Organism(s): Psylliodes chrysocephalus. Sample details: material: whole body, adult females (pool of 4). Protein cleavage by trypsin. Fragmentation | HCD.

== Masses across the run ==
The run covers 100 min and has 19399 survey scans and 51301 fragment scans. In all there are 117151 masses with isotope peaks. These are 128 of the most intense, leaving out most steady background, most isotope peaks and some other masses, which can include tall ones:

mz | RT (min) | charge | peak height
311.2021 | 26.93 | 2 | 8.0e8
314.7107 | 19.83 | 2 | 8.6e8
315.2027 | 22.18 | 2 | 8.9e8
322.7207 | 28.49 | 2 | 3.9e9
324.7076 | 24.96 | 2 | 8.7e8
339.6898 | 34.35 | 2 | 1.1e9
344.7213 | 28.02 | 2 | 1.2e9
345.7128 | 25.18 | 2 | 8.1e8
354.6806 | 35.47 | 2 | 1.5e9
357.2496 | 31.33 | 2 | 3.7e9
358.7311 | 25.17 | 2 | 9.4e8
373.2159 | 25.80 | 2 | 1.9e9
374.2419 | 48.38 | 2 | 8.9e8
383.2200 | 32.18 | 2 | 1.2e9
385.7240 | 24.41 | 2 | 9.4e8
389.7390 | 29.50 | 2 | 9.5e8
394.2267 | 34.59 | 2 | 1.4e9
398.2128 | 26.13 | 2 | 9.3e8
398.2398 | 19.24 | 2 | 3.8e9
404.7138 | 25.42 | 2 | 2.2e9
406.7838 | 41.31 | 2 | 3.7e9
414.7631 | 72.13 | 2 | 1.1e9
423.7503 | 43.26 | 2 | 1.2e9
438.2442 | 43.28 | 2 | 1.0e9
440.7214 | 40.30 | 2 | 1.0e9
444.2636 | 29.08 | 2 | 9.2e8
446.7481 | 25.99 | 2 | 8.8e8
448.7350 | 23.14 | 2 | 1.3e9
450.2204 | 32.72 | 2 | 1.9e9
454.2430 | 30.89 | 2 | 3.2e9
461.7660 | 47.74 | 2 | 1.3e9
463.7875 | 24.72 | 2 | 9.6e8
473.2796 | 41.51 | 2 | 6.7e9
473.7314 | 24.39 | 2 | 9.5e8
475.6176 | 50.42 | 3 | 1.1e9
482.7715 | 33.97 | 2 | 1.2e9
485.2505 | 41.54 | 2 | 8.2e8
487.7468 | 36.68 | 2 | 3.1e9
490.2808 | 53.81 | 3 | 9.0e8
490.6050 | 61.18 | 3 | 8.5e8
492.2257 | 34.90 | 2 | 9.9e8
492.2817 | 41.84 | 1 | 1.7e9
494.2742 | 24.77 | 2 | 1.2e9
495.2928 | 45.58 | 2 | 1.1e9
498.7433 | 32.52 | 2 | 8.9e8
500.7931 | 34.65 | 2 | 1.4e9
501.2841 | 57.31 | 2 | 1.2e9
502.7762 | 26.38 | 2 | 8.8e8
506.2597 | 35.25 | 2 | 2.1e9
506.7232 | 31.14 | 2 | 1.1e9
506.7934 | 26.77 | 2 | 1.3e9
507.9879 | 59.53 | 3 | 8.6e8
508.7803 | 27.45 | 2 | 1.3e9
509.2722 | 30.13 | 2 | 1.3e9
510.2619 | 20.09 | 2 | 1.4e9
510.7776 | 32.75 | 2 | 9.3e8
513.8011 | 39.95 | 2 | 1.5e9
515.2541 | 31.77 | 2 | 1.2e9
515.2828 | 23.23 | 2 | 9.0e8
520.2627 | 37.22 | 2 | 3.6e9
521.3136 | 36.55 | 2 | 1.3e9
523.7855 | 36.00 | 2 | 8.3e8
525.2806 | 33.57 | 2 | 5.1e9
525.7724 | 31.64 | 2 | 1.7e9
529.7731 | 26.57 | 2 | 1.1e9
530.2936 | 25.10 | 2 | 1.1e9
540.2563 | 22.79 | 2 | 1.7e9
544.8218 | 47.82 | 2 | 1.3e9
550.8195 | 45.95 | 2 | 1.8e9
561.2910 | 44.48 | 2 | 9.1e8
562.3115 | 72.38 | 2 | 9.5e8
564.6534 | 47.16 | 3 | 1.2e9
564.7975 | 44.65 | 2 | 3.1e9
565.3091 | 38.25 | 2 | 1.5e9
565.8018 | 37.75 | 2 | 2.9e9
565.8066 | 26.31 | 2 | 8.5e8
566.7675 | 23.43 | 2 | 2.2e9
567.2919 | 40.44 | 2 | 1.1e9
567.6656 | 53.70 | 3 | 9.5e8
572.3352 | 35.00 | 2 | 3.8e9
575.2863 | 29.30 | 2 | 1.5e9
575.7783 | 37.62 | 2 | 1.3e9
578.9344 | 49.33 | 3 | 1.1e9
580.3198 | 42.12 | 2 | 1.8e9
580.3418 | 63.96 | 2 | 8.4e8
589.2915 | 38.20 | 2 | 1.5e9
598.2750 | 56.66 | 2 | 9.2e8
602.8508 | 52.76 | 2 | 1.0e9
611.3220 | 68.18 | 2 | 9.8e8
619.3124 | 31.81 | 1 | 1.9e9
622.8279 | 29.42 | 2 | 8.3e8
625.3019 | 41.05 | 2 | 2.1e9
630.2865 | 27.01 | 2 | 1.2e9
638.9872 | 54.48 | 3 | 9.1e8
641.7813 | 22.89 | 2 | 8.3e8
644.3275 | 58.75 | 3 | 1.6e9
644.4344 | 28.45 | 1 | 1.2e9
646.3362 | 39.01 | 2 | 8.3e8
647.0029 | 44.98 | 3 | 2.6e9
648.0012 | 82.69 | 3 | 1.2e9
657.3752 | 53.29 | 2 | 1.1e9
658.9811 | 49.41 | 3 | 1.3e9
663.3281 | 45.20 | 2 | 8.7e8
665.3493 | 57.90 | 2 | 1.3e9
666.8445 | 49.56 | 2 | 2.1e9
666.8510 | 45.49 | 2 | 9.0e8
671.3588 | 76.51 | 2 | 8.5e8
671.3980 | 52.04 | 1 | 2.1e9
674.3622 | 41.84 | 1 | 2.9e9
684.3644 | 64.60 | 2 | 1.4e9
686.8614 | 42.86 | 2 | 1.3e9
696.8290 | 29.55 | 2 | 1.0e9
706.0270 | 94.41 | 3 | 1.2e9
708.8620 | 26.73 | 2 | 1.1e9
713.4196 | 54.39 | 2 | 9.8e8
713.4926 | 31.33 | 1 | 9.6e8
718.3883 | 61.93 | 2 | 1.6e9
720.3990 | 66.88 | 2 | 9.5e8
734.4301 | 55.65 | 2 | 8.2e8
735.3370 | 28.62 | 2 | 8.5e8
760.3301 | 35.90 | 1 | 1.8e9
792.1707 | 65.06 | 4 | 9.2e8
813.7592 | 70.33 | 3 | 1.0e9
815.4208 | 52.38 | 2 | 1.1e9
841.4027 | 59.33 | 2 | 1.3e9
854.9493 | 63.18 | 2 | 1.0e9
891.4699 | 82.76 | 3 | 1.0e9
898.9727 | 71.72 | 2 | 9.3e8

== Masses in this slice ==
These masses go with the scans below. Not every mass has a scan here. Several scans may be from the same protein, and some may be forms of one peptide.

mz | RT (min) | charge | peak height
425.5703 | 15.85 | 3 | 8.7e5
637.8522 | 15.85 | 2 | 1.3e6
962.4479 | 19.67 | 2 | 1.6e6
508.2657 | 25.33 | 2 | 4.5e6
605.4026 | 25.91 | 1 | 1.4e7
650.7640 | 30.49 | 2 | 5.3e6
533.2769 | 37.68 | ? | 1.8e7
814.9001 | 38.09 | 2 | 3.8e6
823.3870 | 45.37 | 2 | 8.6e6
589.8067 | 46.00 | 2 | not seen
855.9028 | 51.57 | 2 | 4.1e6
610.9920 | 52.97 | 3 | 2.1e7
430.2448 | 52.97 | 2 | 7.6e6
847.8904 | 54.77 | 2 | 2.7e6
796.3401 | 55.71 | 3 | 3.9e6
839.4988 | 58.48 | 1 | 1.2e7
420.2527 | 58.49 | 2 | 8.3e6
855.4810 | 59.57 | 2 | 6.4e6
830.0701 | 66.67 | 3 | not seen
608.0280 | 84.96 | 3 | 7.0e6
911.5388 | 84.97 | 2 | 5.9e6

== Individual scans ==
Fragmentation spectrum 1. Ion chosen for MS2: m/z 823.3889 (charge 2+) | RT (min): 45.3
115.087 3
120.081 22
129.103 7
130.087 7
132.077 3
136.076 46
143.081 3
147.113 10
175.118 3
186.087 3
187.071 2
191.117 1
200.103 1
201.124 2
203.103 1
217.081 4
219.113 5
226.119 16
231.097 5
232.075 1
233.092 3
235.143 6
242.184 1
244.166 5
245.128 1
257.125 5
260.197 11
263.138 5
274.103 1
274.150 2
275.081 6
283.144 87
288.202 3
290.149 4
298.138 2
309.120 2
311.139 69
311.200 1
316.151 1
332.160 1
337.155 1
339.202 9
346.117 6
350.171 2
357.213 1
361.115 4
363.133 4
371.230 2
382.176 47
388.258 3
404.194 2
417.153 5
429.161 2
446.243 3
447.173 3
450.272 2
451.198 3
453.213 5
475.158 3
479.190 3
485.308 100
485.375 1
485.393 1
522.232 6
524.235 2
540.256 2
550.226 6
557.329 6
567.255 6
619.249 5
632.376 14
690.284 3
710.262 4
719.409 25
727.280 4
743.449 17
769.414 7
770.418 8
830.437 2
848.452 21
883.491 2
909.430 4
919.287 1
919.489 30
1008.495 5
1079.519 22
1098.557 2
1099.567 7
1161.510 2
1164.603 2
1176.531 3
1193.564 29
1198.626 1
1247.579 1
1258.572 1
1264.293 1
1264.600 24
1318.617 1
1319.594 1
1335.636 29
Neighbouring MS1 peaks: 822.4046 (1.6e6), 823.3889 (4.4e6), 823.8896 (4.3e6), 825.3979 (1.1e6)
Rank 1: YFAANC[Carbamidomethyl]AESFPQIK [0.99]
From: Laminin subunit beta-1 (PSYICH_LOCUS4601, A0A9P0CS25)
What each peak is:
* 485.308 = y4
* 283.144 = a2
* 311.139 = b2
* 382.176 = b3
* 136.076 = immonium Y
* 919.489 = y8
* 1335.636 = y12
* 1193.564 = y10
* 719.409 = y6
* 1264.600 = y11
* 1079.519 = y9
* 120.081 = immonium F
* 848.452 = y7
* 226.119 = internal-PQ
* 632.376 = y5
* 260.197 = y2
* 147.113 = y1
* 339.202 = internal-PQI
* 129.103 = y1-H2O
* 130.087 = y1-NH3
* 275.081 = internal-NC[Carbamidomethyl]
* 550.226 = b5-NH3
* 346.117 = internal-ANC[Carbamidomethyl]
* 567.255 = b5
* 219.113 = internal-FA
* 257.125 = internal-AAN
* 453.213 = b4
* 417.153 = internal-AANC[Carbamidomethyl]
* 361.115 = internal-C[Carbamidomethyl]AE
* 217.081 = internal-ES
* 290.149 = internal-FAA
* 710.262 = b6-NH3
* 727.280 = b6
* 186.087 = internal-AN
* 115.087 = internal-AA-CO
* 1176.531 = y10-NH3
* 388.258 = y3
* 143.081 = internal-AA
* 475.158 = internal-NC[Carbamidomethyl]AE
* 404.194 = internal-FAAN
* 830.437 = y7-H2O
* 371.230 = y3-NH3
* 245.128 = internal-FP
* 1318.617 = y12-NH3
* 191.117 = internal-FA-CO
* 332.160 = internal-SFP
* 1247.579 = y11-NH3
* 232.075 = internal-C[Carbamidomethyl]A
* 242.184 = y2-H2O

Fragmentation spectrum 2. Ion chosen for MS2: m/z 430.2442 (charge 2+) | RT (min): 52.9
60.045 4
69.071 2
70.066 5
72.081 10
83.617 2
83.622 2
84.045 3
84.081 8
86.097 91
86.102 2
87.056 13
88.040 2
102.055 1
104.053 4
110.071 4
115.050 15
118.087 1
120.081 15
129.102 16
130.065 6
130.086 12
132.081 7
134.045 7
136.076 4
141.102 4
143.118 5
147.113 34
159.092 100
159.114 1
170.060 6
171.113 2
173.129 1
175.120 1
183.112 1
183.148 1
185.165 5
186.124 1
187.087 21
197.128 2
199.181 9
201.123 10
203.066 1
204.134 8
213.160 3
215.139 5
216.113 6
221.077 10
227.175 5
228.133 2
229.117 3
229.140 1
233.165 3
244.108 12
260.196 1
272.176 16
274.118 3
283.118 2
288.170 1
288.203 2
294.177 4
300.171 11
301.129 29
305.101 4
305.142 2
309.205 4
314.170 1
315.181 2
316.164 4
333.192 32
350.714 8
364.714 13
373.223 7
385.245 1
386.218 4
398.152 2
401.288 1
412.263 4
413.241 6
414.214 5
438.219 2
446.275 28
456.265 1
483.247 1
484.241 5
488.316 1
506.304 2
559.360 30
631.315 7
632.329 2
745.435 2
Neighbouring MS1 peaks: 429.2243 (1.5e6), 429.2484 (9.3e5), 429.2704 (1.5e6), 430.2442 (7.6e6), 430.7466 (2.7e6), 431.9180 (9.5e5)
Rank 1: GGWILWK [0.98]
From: Transmembrane protein 208 (PSYICH_LOCUS1288, A0A9P0CGQ2)
What each peak is:
* 159.092 = immonium W
* 86.097 = immonium L/I
* 147.113 = y1
* 333.192 = y2
* 559.360 = y4
* 301.129 = b3
* 446.275 = y3
* 129.102 = y1-H2O
* 272.176 = internal-WI-CO
* 115.050 = b2
* 364.714 = y5-NH3^2
* 87.056 = a2
* 244.108 = internal-GW
* 130.086 = y1-NH3
* 300.171 = internal-WI
* 199.181 = internal-IL-CO
* 84.081 = immonium K-NH3
* 373.223 = y5^2
* 216.113 = internal-GW-CO
* 414.214 = b4
* 227.175 = internal-IL
* 386.218 = a4
* 316.164 = y2-NH3
* 745.435 = y5
* 283.118 = b3-H2O
* 315.181 = y2-H2O

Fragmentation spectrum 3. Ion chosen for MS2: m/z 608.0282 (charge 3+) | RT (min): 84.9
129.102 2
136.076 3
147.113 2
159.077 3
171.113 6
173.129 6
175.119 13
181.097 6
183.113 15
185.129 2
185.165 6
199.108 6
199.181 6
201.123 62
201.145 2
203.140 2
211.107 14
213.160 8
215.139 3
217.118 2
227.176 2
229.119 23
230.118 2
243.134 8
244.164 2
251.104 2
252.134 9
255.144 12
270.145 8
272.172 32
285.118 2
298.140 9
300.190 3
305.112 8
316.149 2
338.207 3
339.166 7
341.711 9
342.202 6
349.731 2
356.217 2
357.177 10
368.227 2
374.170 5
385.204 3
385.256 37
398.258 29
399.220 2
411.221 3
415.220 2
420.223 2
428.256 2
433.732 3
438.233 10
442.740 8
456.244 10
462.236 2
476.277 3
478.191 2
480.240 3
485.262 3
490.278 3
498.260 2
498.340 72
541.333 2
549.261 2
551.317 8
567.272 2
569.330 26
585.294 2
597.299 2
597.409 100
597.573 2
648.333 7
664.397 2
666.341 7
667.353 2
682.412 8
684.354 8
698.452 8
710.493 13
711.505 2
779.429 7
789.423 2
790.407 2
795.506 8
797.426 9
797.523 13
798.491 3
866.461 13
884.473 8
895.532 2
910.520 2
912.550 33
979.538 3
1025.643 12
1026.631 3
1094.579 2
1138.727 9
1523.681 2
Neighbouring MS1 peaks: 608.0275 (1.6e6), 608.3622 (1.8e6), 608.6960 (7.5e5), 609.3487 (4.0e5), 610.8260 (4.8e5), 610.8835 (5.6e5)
Rank 1: EVPTASVLIDSIVLIPR [0.99]
From: Laminin subunit beta-1 (PSYICH_LOCUS4601, A0A9P0CS25)
What each peak is:
* 597.409 = y5
* 498.340 = y4
* 201.123 = a2
* 385.256 = y3
* 912.550 = y8
* 272.172 = y2
* 569.330 = internal-PTASVL
* 229.119 = b2
* 211.107 = b2-H2O
* 175.119 = y1
* 710.493 = y6
* 797.523 = y7
* 255.144 = y2-NH3
* 1025.643 = y9
* 357.177 = internal-PTAS
* 456.244 = internal-PTASV
* 1138.727 = y10
* 252.134 = internal-PTA-H2O
* 298.140 = internal-IDS-H2O
* 270.145 = internal-PTA
* 213.160 = internal-VL
* 684.354 = b7
* 779.429 = b8-H2O
* 666.341 = b7-H2O
* 185.165 = internal-VL-CO
* 181.097 = internal-PT-H2O
* 171.113 = internal-PT-CO
* 199.108 = internal-PT
* 342.202 = internal-LID
* 199.181 = internal-LI-CO
* 300.190 = internal-SVL
* 159.077 = internal-AS
* 480.240 = b5-H2O
* 498.260 = b5
* 415.220 = internal-DSIV
* 567.272 = b6-H2O
* 316.149 = internal-IDS
* 227.176 = internal-LI
* 910.520 = b9
* 585.294 = b6
* 895.532 = y8-NH3
* 368.227 = y3-NH3
* 1094.579 = b11-H2O

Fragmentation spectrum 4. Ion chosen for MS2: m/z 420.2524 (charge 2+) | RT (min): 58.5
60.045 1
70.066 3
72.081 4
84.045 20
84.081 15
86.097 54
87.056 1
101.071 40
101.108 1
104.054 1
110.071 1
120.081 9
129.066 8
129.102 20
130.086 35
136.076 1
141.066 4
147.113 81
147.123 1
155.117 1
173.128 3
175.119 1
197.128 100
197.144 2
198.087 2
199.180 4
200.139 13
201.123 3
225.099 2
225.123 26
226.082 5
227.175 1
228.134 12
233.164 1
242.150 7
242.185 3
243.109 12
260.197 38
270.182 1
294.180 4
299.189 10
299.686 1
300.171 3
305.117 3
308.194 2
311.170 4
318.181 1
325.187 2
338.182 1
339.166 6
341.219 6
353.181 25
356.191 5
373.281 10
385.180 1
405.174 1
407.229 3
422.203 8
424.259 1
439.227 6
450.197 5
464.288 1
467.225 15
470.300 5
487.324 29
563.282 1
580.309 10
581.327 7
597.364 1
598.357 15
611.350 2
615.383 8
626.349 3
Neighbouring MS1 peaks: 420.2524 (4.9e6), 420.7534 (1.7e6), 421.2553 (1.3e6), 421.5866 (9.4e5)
Rank 1: [Gln->pyro-Glu]-QLQNLIK [0.99]
From: Laminin subunit beta-1 (PSYICH_LOCUS4601, A0A9P0CS25)
What each peak is:
* 197.128 = a2
* 147.113 = y1
* 86.097 = immonium L/I
* 101.071 = immonium Q
* 260.197 = y2
* 130.086 = y1-NH3
* 487.324 = y4
* 225.123 = b2
* 353.181 = b3
* 129.102 = y1-H2O
* 84.045 = a1
* 84.081 = immonium K-NH3
* 598.357 = y5-NH3
* 467.225 = b4
* 200.139 = internal-NL-CO
* 228.134 = internal-NL
* 243.109 = internal-QN
* 373.281 = y3
* 580.309 = b5
* 615.383 = y5
* 242.150 = internal-LQ
* 341.219 = internal-NLI
* 439.227 = a4
* 450.197 = b4-NH3
* 356.191 = internal-LQN
* 470.300 = y4-NH3
* 199.180 = internal-LI-CO
* 242.185 = y2-H2O
* 308.194 = y5^2
* 325.187 = a3
* 87.056 = immonium N
* 227.175 = internal-LI
* 563.282 = b5-NH3
* 101.108 = immonium K

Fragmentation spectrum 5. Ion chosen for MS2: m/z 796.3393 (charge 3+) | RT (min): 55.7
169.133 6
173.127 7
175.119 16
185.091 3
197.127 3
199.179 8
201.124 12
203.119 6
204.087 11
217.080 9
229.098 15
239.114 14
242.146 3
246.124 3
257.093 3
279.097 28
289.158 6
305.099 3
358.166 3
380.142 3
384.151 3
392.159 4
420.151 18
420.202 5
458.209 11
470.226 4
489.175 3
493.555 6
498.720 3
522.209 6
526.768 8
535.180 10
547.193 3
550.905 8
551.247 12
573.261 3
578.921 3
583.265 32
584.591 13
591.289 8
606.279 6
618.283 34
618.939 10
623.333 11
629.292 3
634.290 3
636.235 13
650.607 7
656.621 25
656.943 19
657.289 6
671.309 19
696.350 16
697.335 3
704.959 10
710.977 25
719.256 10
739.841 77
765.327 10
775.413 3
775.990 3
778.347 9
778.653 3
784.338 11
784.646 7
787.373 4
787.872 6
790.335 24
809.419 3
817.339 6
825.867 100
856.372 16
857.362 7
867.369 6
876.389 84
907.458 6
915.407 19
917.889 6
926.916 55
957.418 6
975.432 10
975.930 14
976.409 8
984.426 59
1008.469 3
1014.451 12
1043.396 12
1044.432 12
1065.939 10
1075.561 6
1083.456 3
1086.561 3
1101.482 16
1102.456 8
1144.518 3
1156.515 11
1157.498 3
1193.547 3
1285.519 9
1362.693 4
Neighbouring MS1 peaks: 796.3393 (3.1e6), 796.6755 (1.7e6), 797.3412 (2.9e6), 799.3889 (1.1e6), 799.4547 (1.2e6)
Rank 1: C[Pyro-carbamidomethyl]LYDTTGDHC[Carbamidomethyl]EIC[Carbamidomethyl]RPGFFR [0.75]
From: Laminin subunit beta-1 (PSYICH_LOCUS4601, A0A9P0CS25), if the peptide is right
What each peak is:
* 825.867 = y13^2
* 876.389 = y14^2
* 739.841 = y11^2
* 984.426 = y16^2
* 926.916 = y15^2
* 279.097 = internal-YD
* 710.977 = y17^3
* 656.621 = y16^3
* 790.335 = p-H2O^3
* 671.309 = y10^2
* 420.151 = b3
* 175.119 = y1
* 229.098 = a2
* 975.930 = y16-NH3^2
* 636.235 = b5
* 623.333 = y5
* 535.180 = b4
* 975.432 = y16-H2O^2
* 1065.939 = y17^2
* 217.080 = internal-DT
* 526.768 = y8^2
* 591.289 = y9^2
* 817.339 = y13-NH3^2
* 867.369 = y14-H2O^2
* 392.159 = a3
* 470.226 = y7^2
* 257.093 = b2
* 380.142 = internal-YDT

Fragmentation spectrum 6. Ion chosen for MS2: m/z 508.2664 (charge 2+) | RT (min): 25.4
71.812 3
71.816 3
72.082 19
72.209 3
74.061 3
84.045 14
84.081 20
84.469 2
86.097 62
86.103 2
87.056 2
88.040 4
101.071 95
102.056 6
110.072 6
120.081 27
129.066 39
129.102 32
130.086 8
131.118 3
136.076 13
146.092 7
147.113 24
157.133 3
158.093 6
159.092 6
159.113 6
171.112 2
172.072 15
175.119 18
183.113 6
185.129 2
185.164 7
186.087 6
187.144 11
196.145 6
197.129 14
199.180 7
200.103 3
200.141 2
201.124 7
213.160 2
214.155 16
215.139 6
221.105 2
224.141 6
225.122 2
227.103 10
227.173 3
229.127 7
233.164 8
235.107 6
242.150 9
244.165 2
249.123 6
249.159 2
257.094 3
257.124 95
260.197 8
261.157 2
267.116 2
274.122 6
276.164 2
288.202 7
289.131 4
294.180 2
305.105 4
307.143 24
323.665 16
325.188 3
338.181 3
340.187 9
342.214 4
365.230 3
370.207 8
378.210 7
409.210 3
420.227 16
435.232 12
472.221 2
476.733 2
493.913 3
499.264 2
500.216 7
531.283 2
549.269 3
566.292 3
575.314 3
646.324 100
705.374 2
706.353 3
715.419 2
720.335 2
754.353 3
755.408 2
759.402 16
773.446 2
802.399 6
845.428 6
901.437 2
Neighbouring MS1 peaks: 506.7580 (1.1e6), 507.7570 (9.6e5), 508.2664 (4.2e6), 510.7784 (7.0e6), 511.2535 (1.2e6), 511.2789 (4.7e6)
Rank 1: GAQIPEIC[Carbamidomethyl]K [0.99]
From: Laminin subunit beta-1 (PSYICH_LOCUS4601, A0A9P0CS25)
What each peak is:
* 646.324 = y5
* 101.071 = a2
* 257.124 = b3
* 86.097 = immonium L/I
* 129.066 = b2
* 129.102 = y1-H2O
* 307.143 = y2
* 147.113 = y1
* 84.081 = immonium K-NH3
* 759.402 = y6
* 420.227 = y3
* 323.665 = y5^2
* 214.155 = internal-QI-CO
* 84.045 = immonium E-H2O
* 435.232 = y7-H2O^2
* 227.103 = internal-PE
* 340.187 = internal-IPE
* 242.150 = internal-QI
* 370.207 = b4
* 130.086 = y1-NH3
* 500.216 = internal-PEIC[Carbamidomethyl]
* 229.127 = a3
* 102.056 = immonium E
* 274.122 = internal-IC[Carbamidomethyl]
* 342.214 = a4
* 289.131 = y2-H2O
* 549.269 = y4
* 200.103 = internal-AQ
* 499.264 = p-H2O^2

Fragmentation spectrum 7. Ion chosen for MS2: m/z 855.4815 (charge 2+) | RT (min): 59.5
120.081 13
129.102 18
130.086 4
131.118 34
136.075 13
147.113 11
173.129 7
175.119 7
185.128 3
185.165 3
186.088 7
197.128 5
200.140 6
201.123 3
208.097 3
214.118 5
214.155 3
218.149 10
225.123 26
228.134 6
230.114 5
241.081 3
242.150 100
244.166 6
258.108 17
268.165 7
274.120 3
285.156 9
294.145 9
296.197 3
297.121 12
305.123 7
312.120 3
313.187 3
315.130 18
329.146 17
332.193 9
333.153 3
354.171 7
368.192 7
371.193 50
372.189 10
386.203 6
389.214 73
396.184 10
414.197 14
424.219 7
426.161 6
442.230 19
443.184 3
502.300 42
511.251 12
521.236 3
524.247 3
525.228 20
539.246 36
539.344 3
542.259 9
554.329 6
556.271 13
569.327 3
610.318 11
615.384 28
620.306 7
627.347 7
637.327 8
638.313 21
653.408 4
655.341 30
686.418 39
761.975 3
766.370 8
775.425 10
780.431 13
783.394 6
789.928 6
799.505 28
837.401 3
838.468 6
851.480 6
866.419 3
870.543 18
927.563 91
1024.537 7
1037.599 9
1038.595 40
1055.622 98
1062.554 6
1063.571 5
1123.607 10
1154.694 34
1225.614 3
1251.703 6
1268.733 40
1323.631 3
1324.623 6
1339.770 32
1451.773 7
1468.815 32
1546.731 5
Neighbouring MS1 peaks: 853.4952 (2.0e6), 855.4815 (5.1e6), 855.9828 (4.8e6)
Rank 1: LQEANVQGALALIGNAK [0.99]
From: Laminin subunit beta-1 (PSYICH_LOCUS4601, A0A9P0CS25)
What each peak is:
* 242.150 = b2
* 1055.622 = y11
* 927.563 = y10
* 389.214 = y4
* 371.193 = b3
* 502.300 = y5
* 1268.733 = y13
* 1038.595 = y11-NH3
* 686.418 = y7
* 539.246 = b5-NH3
* 1154.694 = y12
* 1468.815 = y15
* 1339.770 = y14
* 655.341 = b6
* 799.505 = y8
* 615.384 = y6
* 225.123 = b2-NH3
* 638.313 = b6-NH3
* 442.230 = b4
* 870.543 = y9
* 315.130 = internal-EAN
* 129.102 = y1-H2O
* 329.146 = internal-QEA
* 258.108 = internal-QE
* 414.197 = internal-EANV
* 556.271 = b5
* 297.121 = internal-EAN-H2O
* 147.113 = y1
* 218.149 = y2
* 372.189 = y4-NH3
* 285.156 = internal-ANV
* 332.193 = y3
* 637.327 = b6-H2O
* 766.370 = b7-NH3
* 424.219 = b4-H2O
* 186.088 = internal-AN
* 1024.537 = b10
* 627.347 = a6
* 200.140 = y2-H2O
* 789.928 = y16-H2O^2
* 1251.703 = y13-NH3
* 228.134 = internal-VQ
* 783.394 = b7
* 214.118 = internal-NV
* 230.114 = internal-QE-CO
* 130.086 = y1-NH3
* 214.155 = a2
* 313.187 = internal-GALA
* 185.128 = internal-AL
* 201.123 = y2-NH3

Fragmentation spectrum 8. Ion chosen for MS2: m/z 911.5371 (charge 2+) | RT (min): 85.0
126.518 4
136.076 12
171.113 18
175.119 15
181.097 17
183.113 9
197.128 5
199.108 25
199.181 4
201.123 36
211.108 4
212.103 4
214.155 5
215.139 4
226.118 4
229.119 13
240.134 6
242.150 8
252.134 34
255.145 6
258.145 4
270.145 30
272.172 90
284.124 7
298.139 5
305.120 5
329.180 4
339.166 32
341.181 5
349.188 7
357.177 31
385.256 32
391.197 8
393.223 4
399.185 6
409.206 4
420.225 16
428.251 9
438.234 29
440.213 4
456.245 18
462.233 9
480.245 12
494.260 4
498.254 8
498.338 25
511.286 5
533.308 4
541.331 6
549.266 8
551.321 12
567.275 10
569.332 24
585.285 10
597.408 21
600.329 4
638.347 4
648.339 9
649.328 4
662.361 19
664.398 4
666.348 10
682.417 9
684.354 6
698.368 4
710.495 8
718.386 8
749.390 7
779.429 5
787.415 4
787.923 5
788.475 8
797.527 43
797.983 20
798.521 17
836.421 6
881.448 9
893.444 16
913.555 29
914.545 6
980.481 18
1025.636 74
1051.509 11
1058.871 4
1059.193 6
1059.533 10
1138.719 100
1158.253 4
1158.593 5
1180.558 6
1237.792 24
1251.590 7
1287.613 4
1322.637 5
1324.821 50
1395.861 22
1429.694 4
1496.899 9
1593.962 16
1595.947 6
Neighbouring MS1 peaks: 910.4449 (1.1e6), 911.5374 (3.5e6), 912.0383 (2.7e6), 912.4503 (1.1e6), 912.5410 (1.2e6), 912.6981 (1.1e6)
Same neutral mass as scan 3, in a different charge state and at about the same time. The peaks in common include scan 3's y2, y3, y4, y5, y6, y7, y9 and y10.
Rank 1: EVPTASVLIDSIVLIPR [0.99]
From: Laminin subunit beta-1 (PSYICH_LOCUS4601, A0A9P0CS25)
What each peak is:
* 1138.719 = y10
* 272.172 = y2
* 1025.636 = y9
* 1324.821 = y12
* 797.527 = y7
* 201.123 = a2
* 252.134 = internal-PTA-H2O
* 385.256 = y3
* 357.177 = internal-PTAS
* 270.145 = internal-PTA
* 199.108 = internal-PT
* 498.338 = y4
* 569.332 = internal-PTASVL
* 1237.792 = y11
* 1395.861 = y13
* 597.408 = y5
* 456.245 = internal-PTASV
* 171.113 = internal-PT-CO
* 181.097 = internal-PT-H2O
* 1593.962 = y15
* 175.119 = y1
* 229.119 = b2
* 480.245 = b5-H2O
* 666.348 = b7-H2O
* 567.275 = b6-H2O
* 585.285 = b6
* 1496.899 = y14
* 788.475 = y15-H2O^2
* 710.495 = y6
* 498.254 = b5
* 684.354 = b7
* 240.134 = internal-ASV-H2O
* 255.145 = y2-NH3
* 779.429 = b8-H2O
* 197.128 = internal-VP
* 211.108 = b2-H2O
* 258.145 = internal-ASV
* 409.206 = b4-H2O

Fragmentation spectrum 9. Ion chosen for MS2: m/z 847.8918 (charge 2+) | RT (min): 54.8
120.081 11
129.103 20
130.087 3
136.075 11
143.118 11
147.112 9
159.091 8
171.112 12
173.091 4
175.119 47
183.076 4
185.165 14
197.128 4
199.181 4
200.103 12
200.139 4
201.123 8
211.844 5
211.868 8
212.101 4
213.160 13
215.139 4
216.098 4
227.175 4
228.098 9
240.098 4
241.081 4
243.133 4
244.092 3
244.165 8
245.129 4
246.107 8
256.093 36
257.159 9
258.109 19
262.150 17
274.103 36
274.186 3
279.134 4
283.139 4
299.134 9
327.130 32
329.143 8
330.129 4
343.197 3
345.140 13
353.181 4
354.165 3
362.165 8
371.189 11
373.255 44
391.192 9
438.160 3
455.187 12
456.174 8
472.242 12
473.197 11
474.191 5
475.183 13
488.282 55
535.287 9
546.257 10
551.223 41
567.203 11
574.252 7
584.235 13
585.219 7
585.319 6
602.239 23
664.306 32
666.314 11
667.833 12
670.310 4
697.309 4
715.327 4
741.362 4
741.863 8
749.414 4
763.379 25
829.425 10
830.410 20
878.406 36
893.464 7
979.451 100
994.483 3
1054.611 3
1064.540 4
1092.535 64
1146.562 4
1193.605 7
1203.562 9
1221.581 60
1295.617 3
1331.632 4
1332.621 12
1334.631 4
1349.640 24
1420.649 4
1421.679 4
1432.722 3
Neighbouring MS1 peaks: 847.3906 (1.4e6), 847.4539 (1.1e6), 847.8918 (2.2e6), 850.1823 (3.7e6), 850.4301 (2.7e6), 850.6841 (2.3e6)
Rank 1: DGTAQEITDVIC[Carbamidomethyl]ESR isolated at M+1 [0.99]
From: Laminin subunit beta-1 (PSYICH_LOCUS4601, A0A9P0CS25)
What each peak is:
* 979.451 = y8
* 1092.535 = y9
* 1221.581 = y10
* 175.119 = y1
* 551.223 = y4
* 256.093 = b3-H2O
* 878.406 = y7
* 274.103 = b3
* 327.130 = b4-H2O
* 664.306 = y5
* 763.379 = y6
* 1349.640 = y11
* 602.239 = b6
* 258.109 = internal-QE
* 262.150 = y2
* 185.165 = internal-VI-CO
* 345.140 = b4
* 213.160 = internal-VI
* 584.235 = b6-H2O
* 1332.621 = y11-NH3
* 200.103 = internal-AQ
* 472.242 = internal-QEIT
* 455.187 = b5-H2O
* 371.189 = internal-QEI
* 473.197 = b5
* 666.314 = y11-H2O^2
* 391.192 = y3
* 1203.562 = y10-H2O
* 456.174 = b5-NH3
* 329.143 = internal-AQE
* 246.107 = a3
* 585.219 = b6-NH3
* 197.128 = internal-IT-H2O
* 697.309 = b7-H2O
* 715.327 = b7
* 173.091 = internal-TA
* 1331.632 = y11-H2O
* 243.133 = internal-EI
* 215.139 = internal-IT
* 240.098 = internal-QE-H2O
* 353.181 = internal-QEI-H2O

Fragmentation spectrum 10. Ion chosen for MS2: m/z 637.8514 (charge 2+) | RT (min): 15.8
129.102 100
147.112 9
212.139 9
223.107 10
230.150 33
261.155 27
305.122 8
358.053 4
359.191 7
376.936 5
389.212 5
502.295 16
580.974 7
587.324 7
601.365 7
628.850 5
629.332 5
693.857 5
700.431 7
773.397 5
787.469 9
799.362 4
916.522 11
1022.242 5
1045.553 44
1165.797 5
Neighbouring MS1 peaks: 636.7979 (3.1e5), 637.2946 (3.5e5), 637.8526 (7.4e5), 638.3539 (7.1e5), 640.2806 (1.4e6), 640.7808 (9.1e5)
Rank 1: TKEESVVLQNK [0.99]
From: Laminin subunit beta-1 (PSYICH_LOCUS4601, A0A9P0CS25)
What each peak is:
* 129.102 = y1-H2O
* 1045.553 = y9
* 230.150 = b2
* 261.155 = y2
* 502.295 = y4
* 916.522 = y8
* 147.112 = y1
* 787.469 = y7
* 212.139 = b2-H2O
* 359.191 = b3
* 587.324 = y10^2
* 700.431 = y6
* 601.365 = y5
* 628.850 = p-H2O^2
* 629.332 = p-NH3^2
* 389.212 = y3
* 773.397 = b7

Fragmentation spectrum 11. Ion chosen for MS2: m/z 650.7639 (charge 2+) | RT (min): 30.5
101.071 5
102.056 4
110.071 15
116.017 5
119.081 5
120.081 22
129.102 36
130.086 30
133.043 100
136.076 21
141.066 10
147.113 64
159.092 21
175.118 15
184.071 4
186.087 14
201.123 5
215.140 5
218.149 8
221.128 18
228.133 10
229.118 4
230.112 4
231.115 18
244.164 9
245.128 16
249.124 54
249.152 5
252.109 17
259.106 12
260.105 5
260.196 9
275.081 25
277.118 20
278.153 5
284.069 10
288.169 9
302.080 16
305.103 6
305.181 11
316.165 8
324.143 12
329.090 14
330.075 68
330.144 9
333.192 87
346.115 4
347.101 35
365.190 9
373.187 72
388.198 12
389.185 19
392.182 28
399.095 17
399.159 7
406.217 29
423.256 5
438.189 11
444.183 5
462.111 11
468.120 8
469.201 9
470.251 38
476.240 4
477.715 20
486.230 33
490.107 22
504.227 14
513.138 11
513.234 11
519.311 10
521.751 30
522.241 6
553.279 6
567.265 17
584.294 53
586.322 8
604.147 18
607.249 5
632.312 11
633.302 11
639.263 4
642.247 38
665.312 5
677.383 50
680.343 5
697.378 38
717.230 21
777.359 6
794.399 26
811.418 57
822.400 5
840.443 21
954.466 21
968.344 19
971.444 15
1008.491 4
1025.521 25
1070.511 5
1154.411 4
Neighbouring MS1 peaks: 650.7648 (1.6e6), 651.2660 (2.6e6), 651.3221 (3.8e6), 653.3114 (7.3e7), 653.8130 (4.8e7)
Rank 1: C[Pyro-carbamidomethyl]DAC[Carbamidomethyl]NLNHWK [0.75]
From: Laminin subunit beta-1 (PSYICH_LOCUS4601, A0A9P0CS25), if the peptide is right
What each peak is:
* 133.043 = immonium C(cam)
* 333.192 = y2
* 330.075 = b3
* 147.113 = y1
* 811.418 = y6
* 584.294 = y4
* 697.378 = y5
* 470.251 = y3
* 642.247 = p-NH3^2
* 129.102 = y1-H2O
* 347.101 = internal-DAC[Carbamidomethyl]
* 486.230 = y7^2
* 130.086 = y1-NH3
* 521.751 = y8^2
* 406.217 = y6^2
* 794.399 = y6-NH3
* 275.081 = internal-C[Carbamidomethyl]N
* 490.107 = b4
* 717.230 = b6
* 159.092 = immonium W
* 477.715 = y7-NH3^2
* 968.344 = b8
* 604.147 = b5
* 567.265 = y4-NH3
* 252.109 = internal-NH
* 302.080 = a3
* 110.071 = immonium H
* 971.444 = y7
* 324.143 = internal-HW
* 438.189 = internal-NHW
* 462.111 = a4
* 513.234 = y8-NH3^2
* 228.133 = internal-NL
* 365.190 = internal-LNH
* 316.165 = y2-NH3
* 116.017 = a1
* 680.343 = y5-NH3
* 346.115 = internal-AC[Carbamidomethyl]N
* 1154.411 = b9

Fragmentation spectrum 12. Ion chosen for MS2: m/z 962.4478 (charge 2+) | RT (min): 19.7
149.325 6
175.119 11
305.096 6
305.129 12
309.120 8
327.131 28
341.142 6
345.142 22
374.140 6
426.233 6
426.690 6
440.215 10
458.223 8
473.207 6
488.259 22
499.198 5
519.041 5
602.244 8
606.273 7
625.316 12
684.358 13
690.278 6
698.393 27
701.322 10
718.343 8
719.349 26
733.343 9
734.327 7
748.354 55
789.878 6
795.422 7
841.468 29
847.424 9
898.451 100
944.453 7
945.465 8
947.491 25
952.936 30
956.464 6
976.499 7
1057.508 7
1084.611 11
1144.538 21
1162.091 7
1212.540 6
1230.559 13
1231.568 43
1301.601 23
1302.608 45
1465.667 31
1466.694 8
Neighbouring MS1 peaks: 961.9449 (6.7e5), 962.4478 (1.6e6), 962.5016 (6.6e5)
Rank 1: ESQLYASSTC[Carbamidomethyl]GLHGQQR isolated at M+2 [0.99]
From: Laminin subunit beta-1 (PSYICH_LOCUS4601, A0A9P0CS25)
What each peak is:
* 1302.608 = y12 13C
* 1231.568 = y11 13C
* 952.936 = p-NH3^2
* 327.131 = b3-H2O
* 1301.601 = y12
* 345.142 = b3
* 488.259 = y4
* 1230.559 = y11
* 625.316 = y5
* 175.119 = y1
* 440.215 = b4-H2O
* 458.223 = b4
* 795.422 = y7

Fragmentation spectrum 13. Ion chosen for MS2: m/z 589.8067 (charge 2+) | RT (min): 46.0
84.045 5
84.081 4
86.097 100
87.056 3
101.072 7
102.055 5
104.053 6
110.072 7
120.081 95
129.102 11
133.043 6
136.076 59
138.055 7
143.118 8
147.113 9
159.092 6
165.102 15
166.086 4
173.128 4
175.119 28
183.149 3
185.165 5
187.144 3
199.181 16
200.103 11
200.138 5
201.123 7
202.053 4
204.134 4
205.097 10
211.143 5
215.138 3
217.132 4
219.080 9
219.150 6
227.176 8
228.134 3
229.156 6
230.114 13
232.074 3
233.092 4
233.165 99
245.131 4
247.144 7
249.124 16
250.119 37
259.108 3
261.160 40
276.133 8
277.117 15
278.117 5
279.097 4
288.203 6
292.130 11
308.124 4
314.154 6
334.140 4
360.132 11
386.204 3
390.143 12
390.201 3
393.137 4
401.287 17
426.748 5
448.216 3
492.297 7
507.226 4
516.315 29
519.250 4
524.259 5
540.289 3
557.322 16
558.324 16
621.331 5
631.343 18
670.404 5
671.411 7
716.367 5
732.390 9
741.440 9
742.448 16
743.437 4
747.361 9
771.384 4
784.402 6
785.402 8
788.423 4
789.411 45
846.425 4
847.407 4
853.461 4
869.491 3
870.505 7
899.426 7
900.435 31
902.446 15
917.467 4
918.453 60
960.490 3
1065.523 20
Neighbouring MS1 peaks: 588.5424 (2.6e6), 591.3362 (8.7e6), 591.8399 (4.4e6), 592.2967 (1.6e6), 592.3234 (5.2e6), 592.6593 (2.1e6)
Rank 1: IFEELTNANK [0.98]
From: Laminin subunit beta-1 (PSYICH_LOCUS4601, A0A9P0CS25)
What each peak is:
* 86.097 = immonium L/I
* 233.165 = a2
* 120.081 = immonium F
* 918.453 = b8
* 789.411 = y7
* 261.160 = b2
* 900.435 = b8-H2O
* 1065.523 = y9
* 249.124 = internal-FE-CO
* 277.117 = internal-FE
* 129.102 = y1-H2O
* 147.113 = y1
* 524.259 = y9-H2O^2
* 84.045 = immonium E-H2O
* 102.055 = immonium E
* 847.407 = b7
* 84.081 = immonium K-NH3
* 519.250 = b4
* 390.201 = b3
* 259.108 = internal-FE-H2O
* 187.144 = internal-LT-CO
* 87.056 = immonium N
* 386.204 = y7-H2O^2
* 215.138 = internal-LT
Likely interfering peptide: SGYQALPWVR (2+), giving y1 175.119, b3 308.124, y4 557.322, y5 670.404, y6 741.440

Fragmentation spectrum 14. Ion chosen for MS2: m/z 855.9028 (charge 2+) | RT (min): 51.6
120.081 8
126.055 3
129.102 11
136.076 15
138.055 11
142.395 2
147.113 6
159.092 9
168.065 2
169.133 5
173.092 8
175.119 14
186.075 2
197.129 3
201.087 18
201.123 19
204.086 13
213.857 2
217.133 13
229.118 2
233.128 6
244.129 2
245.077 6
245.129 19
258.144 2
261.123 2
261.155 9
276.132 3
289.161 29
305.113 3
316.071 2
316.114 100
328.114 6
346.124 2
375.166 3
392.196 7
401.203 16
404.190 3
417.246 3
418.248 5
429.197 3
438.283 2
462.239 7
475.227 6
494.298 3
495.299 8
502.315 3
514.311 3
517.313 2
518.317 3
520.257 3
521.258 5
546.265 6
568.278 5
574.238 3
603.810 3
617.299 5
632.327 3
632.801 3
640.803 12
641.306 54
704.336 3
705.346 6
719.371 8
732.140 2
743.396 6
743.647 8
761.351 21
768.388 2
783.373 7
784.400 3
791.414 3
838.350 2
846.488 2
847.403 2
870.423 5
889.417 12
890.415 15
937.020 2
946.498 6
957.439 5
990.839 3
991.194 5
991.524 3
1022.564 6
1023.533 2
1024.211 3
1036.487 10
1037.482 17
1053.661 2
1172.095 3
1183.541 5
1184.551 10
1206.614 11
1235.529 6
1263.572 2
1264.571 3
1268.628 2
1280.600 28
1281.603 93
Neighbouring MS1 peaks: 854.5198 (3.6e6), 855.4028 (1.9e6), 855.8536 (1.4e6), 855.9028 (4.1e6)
Rank 1: AEDIPFFQGSAAADNR isolated at M+2 [0.99]
From: Laminin subunit beta-1 (PSYICH_LOCUS4601, A0A9P0CS25)
What each peak is:
* 316.114 = b3
* 1281.603 = y12 13C
* 641.306 = y12^2 13C
* 289.161 = y2
* 1280.600 = y12
* 761.351 = y8
* 201.087 = b2
* 1037.482 = y10 13C
* 401.203 = a4
* 890.415 = y9 13C
* 175.119 = y1
* 640.803 = y12^2
* 889.417 = y9
* 1184.551 = y11 13C
* 1036.487 = y10
* 120.081 = immonium F
* 173.092 = a2
* 392.196 = internal-PFF
* 475.227 = y4
* 705.346 = y7 13C
* 546.265 = y5
* 521.258 = internal-PFFQ 13C
* 1183.541 = y11
* 617.299 = y6
* 1264.571 = y12-NH3 13C
* 404.190 = y3
* 704.336 = y7
* 520.257 = internal-PFFQ
* 429.197 = b4
* 1263.572 = y12-NH3

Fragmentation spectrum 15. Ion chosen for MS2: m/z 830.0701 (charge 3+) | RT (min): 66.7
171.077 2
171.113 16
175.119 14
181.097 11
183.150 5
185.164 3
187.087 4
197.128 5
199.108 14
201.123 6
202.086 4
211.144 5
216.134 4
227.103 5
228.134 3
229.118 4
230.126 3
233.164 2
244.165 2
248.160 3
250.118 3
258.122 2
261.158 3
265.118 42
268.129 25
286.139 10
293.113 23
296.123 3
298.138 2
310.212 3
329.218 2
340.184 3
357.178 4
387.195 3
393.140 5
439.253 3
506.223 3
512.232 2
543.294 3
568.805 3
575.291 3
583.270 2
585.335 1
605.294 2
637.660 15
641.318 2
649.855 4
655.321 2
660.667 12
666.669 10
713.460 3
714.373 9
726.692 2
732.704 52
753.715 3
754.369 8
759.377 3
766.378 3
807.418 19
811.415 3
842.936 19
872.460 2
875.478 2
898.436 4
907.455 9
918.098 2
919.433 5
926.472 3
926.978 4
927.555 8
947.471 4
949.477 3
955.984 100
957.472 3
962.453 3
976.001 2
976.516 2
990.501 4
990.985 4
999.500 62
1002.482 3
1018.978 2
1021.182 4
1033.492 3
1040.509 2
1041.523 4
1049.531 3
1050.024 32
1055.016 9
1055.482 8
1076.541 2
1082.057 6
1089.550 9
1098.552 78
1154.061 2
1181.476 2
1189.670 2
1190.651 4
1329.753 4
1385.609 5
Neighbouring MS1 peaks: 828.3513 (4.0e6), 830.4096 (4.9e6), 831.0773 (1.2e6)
Rank 1: YEPTSPEAWEEVVVTVERPDR [0.99]
From: Laminin subunit beta-1 (PSYICH_LOCUS4601, A0A9P0CS25)
What each peak is:
* 955.984 = y16^2
* 1098.552 = y19^2
* 999.500 = y17^2
* 732.704 = y19^3
* 265.118 = a2
* 1050.024 = y18^2
* 268.129 = internal-PTS-H2O
* 293.113 = b2
* 842.936 = y14^2
* 807.418 = y13^2
* 171.113 = internal-PT-CO
* 175.119 = y1
* 199.108 = internal-PT
* 181.097 = internal-PT-H2O
* 286.139 = internal-PTS
* 907.455 = y15^2
* 714.373 = y12^2
* 1089.550 = y19-H2O^2
* 201.123 = internal-VT
* 227.103 = internal-EP
* 229.118 = internal-EV
* 990.501 = y17-H2O^2
* 947.471 = y16-NH3^2
* 649.855 = y11^2
* 990.985 = y17-NH3^2
* 387.195 = y3
* 543.294 = y4
* 258.122 = internal-AW
* 512.232 = internal-PTSPE
* 583.270 = internal-PTSPEA
* 298.138 = internal-PEA
* 655.321 = y5-NH3
* 872.460 = y7
* 1154.061 = y20-H2O^2
* 585.335 = y10^2

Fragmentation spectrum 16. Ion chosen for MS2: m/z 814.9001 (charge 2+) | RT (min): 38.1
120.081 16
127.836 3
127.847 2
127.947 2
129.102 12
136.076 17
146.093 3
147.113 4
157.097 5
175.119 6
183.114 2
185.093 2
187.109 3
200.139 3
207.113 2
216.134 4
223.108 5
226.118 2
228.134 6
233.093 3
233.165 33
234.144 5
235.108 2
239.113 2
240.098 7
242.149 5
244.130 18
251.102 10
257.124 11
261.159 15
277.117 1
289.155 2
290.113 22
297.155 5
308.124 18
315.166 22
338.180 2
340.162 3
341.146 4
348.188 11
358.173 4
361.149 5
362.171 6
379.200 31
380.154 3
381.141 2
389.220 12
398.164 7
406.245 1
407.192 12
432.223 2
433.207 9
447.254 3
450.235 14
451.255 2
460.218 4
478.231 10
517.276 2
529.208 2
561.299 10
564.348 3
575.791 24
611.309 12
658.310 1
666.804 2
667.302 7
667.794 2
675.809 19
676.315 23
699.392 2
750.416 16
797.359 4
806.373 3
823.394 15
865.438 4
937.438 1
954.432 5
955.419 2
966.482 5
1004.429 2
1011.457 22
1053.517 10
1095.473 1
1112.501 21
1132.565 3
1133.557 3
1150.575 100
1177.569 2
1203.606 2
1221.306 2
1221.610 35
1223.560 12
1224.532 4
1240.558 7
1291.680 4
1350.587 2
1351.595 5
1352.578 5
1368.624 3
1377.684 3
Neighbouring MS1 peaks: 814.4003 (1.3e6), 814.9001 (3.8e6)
Rank 1: YSGVAPSTDGEIIYR isolated at M+1 [0.99]
From: Laminin subunit beta-1 (PSYICH_LOCUS4601, A0A9P0CS25)
What each peak is:
* 1150.575 = y10
* 1221.610 = y11
* 379.200 = a4
* 575.791 = y10^2
* 290.113 = b3-H2O
* 315.166 = internal-SGVA
* 308.124 = b3
* 244.130 = internal-SGV
* 136.076 = immonium Y
* 750.416 = y6
* 450.235 = a5
* 611.309 = y11^2
* 407.192 = b4
* 1053.517 = y9
* 251.102 = b2
* 478.231 = b5
* 175.119 = y1
* 228.134 = internal-GVA
* 966.482 = y8
* 223.108 = a2
* 460.218 = b5-H2O
* 865.438 = y7
* 564.348 = y4
* 1133.557 = y10-NH3
* 1132.565 = y10-H2O
* 1377.684 = y13
* 233.093 = b2-H2O
* 338.180 = y2
* 1203.606 = y11-H2O
* 226.118 = internal-SGV-H2O

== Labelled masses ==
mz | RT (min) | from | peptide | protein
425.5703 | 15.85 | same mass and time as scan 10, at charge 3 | TKEESVVLQNK | Laminin subunit beta-1 (A0A9P0CS25)
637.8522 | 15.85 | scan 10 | TKEESVVLQNK | Laminin subunit beta-1 (A0A9P0CS25)
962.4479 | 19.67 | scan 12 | ESQLYASSTC[Carbamidomethyl]GLHGQQR isolated at M+2 | Laminin subunit beta-1 (A0A9P0CS25)
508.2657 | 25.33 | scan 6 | GAQIPEIC[Carbamidomethyl]K | Laminin subunit beta-1 (A0A9P0CS25)
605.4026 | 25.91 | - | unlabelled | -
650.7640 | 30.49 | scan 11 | C[Pyro-carbamidomethyl]DAC[Carbamidomethyl]NLNHWK (uncertain) | Laminin subunit beta-1 (A0A9P0CS25), if the peptide is right
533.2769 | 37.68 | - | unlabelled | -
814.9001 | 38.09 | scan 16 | YSGVAPSTDGEIIYR isolated at M+1 | Laminin subunit beta-1 (A0A9P0CS25)
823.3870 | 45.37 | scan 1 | YFAANC[Carbamidomethyl]AESFPQIK | Laminin subunit beta-1 (A0A9P0CS25)
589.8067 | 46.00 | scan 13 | IFEELTNANK | Laminin subunit beta-1 (A0A9P0CS25)
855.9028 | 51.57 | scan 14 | AEDIPFFQGSAAADNR isolated at M+2 | Laminin subunit beta-1 (A0A9P0CS25)
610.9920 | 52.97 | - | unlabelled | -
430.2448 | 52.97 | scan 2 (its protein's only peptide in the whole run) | GGWILWK | Transmembrane protein 208 (A0A9P0CGQ2) (rests on one peptide)
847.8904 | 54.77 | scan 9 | DGTAQEITDVIC[Carbamidomethyl]ESR isolated at M+1 | Laminin subunit beta-1 (A0A9P0CS25)
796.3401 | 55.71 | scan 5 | C[Pyro-carbamidomethyl]LYDTTGDHC[Carbamidomethyl]EIC[Carbamidomethyl]RPGFFR (uncertain) | Laminin subunit beta-1 (A0A9P0CS25), if the peptide is right
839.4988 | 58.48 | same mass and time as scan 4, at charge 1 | [Gln->pyro-Glu]-QLQNLIK | Laminin subunit beta-1 (A0A9P0CS25)
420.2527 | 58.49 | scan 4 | [Gln->pyro-Glu]-QLQNLIK | Laminin subunit beta-1 (A0A9P0CS25)
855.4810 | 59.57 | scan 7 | LQEANVQGALALIGNAK | Laminin subunit beta-1 (A0A9P0CS25)
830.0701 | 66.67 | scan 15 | YEPTSPEAWEEVVVTVERPDR | Laminin subunit beta-1 (A0A9P0CS25)
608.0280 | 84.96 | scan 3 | EVPTASVLIDSIVLIPR | Laminin subunit beta-1 (A0A9P0CS25)
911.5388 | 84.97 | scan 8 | EVPTASVLIDSIVLIPR | Laminin subunit beta-1 (A0A9P0CS25)

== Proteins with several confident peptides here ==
- Scans 1, 3, 4, 6, 7, 8, 9, 10, 12, 13, 14, 15 and 16: 12 peptides of Laminin subunit beta-1 (PSYICH_LOCUS4601, A0A9P0CS25). These scans cover residues 64-80, 183-226, 631-651, 706-738, 756-764, 1312-1328, 1480-1489, 1680-1690 and 1751-1757 of its 1777 residues. Scans 5 and 11 may belong here too.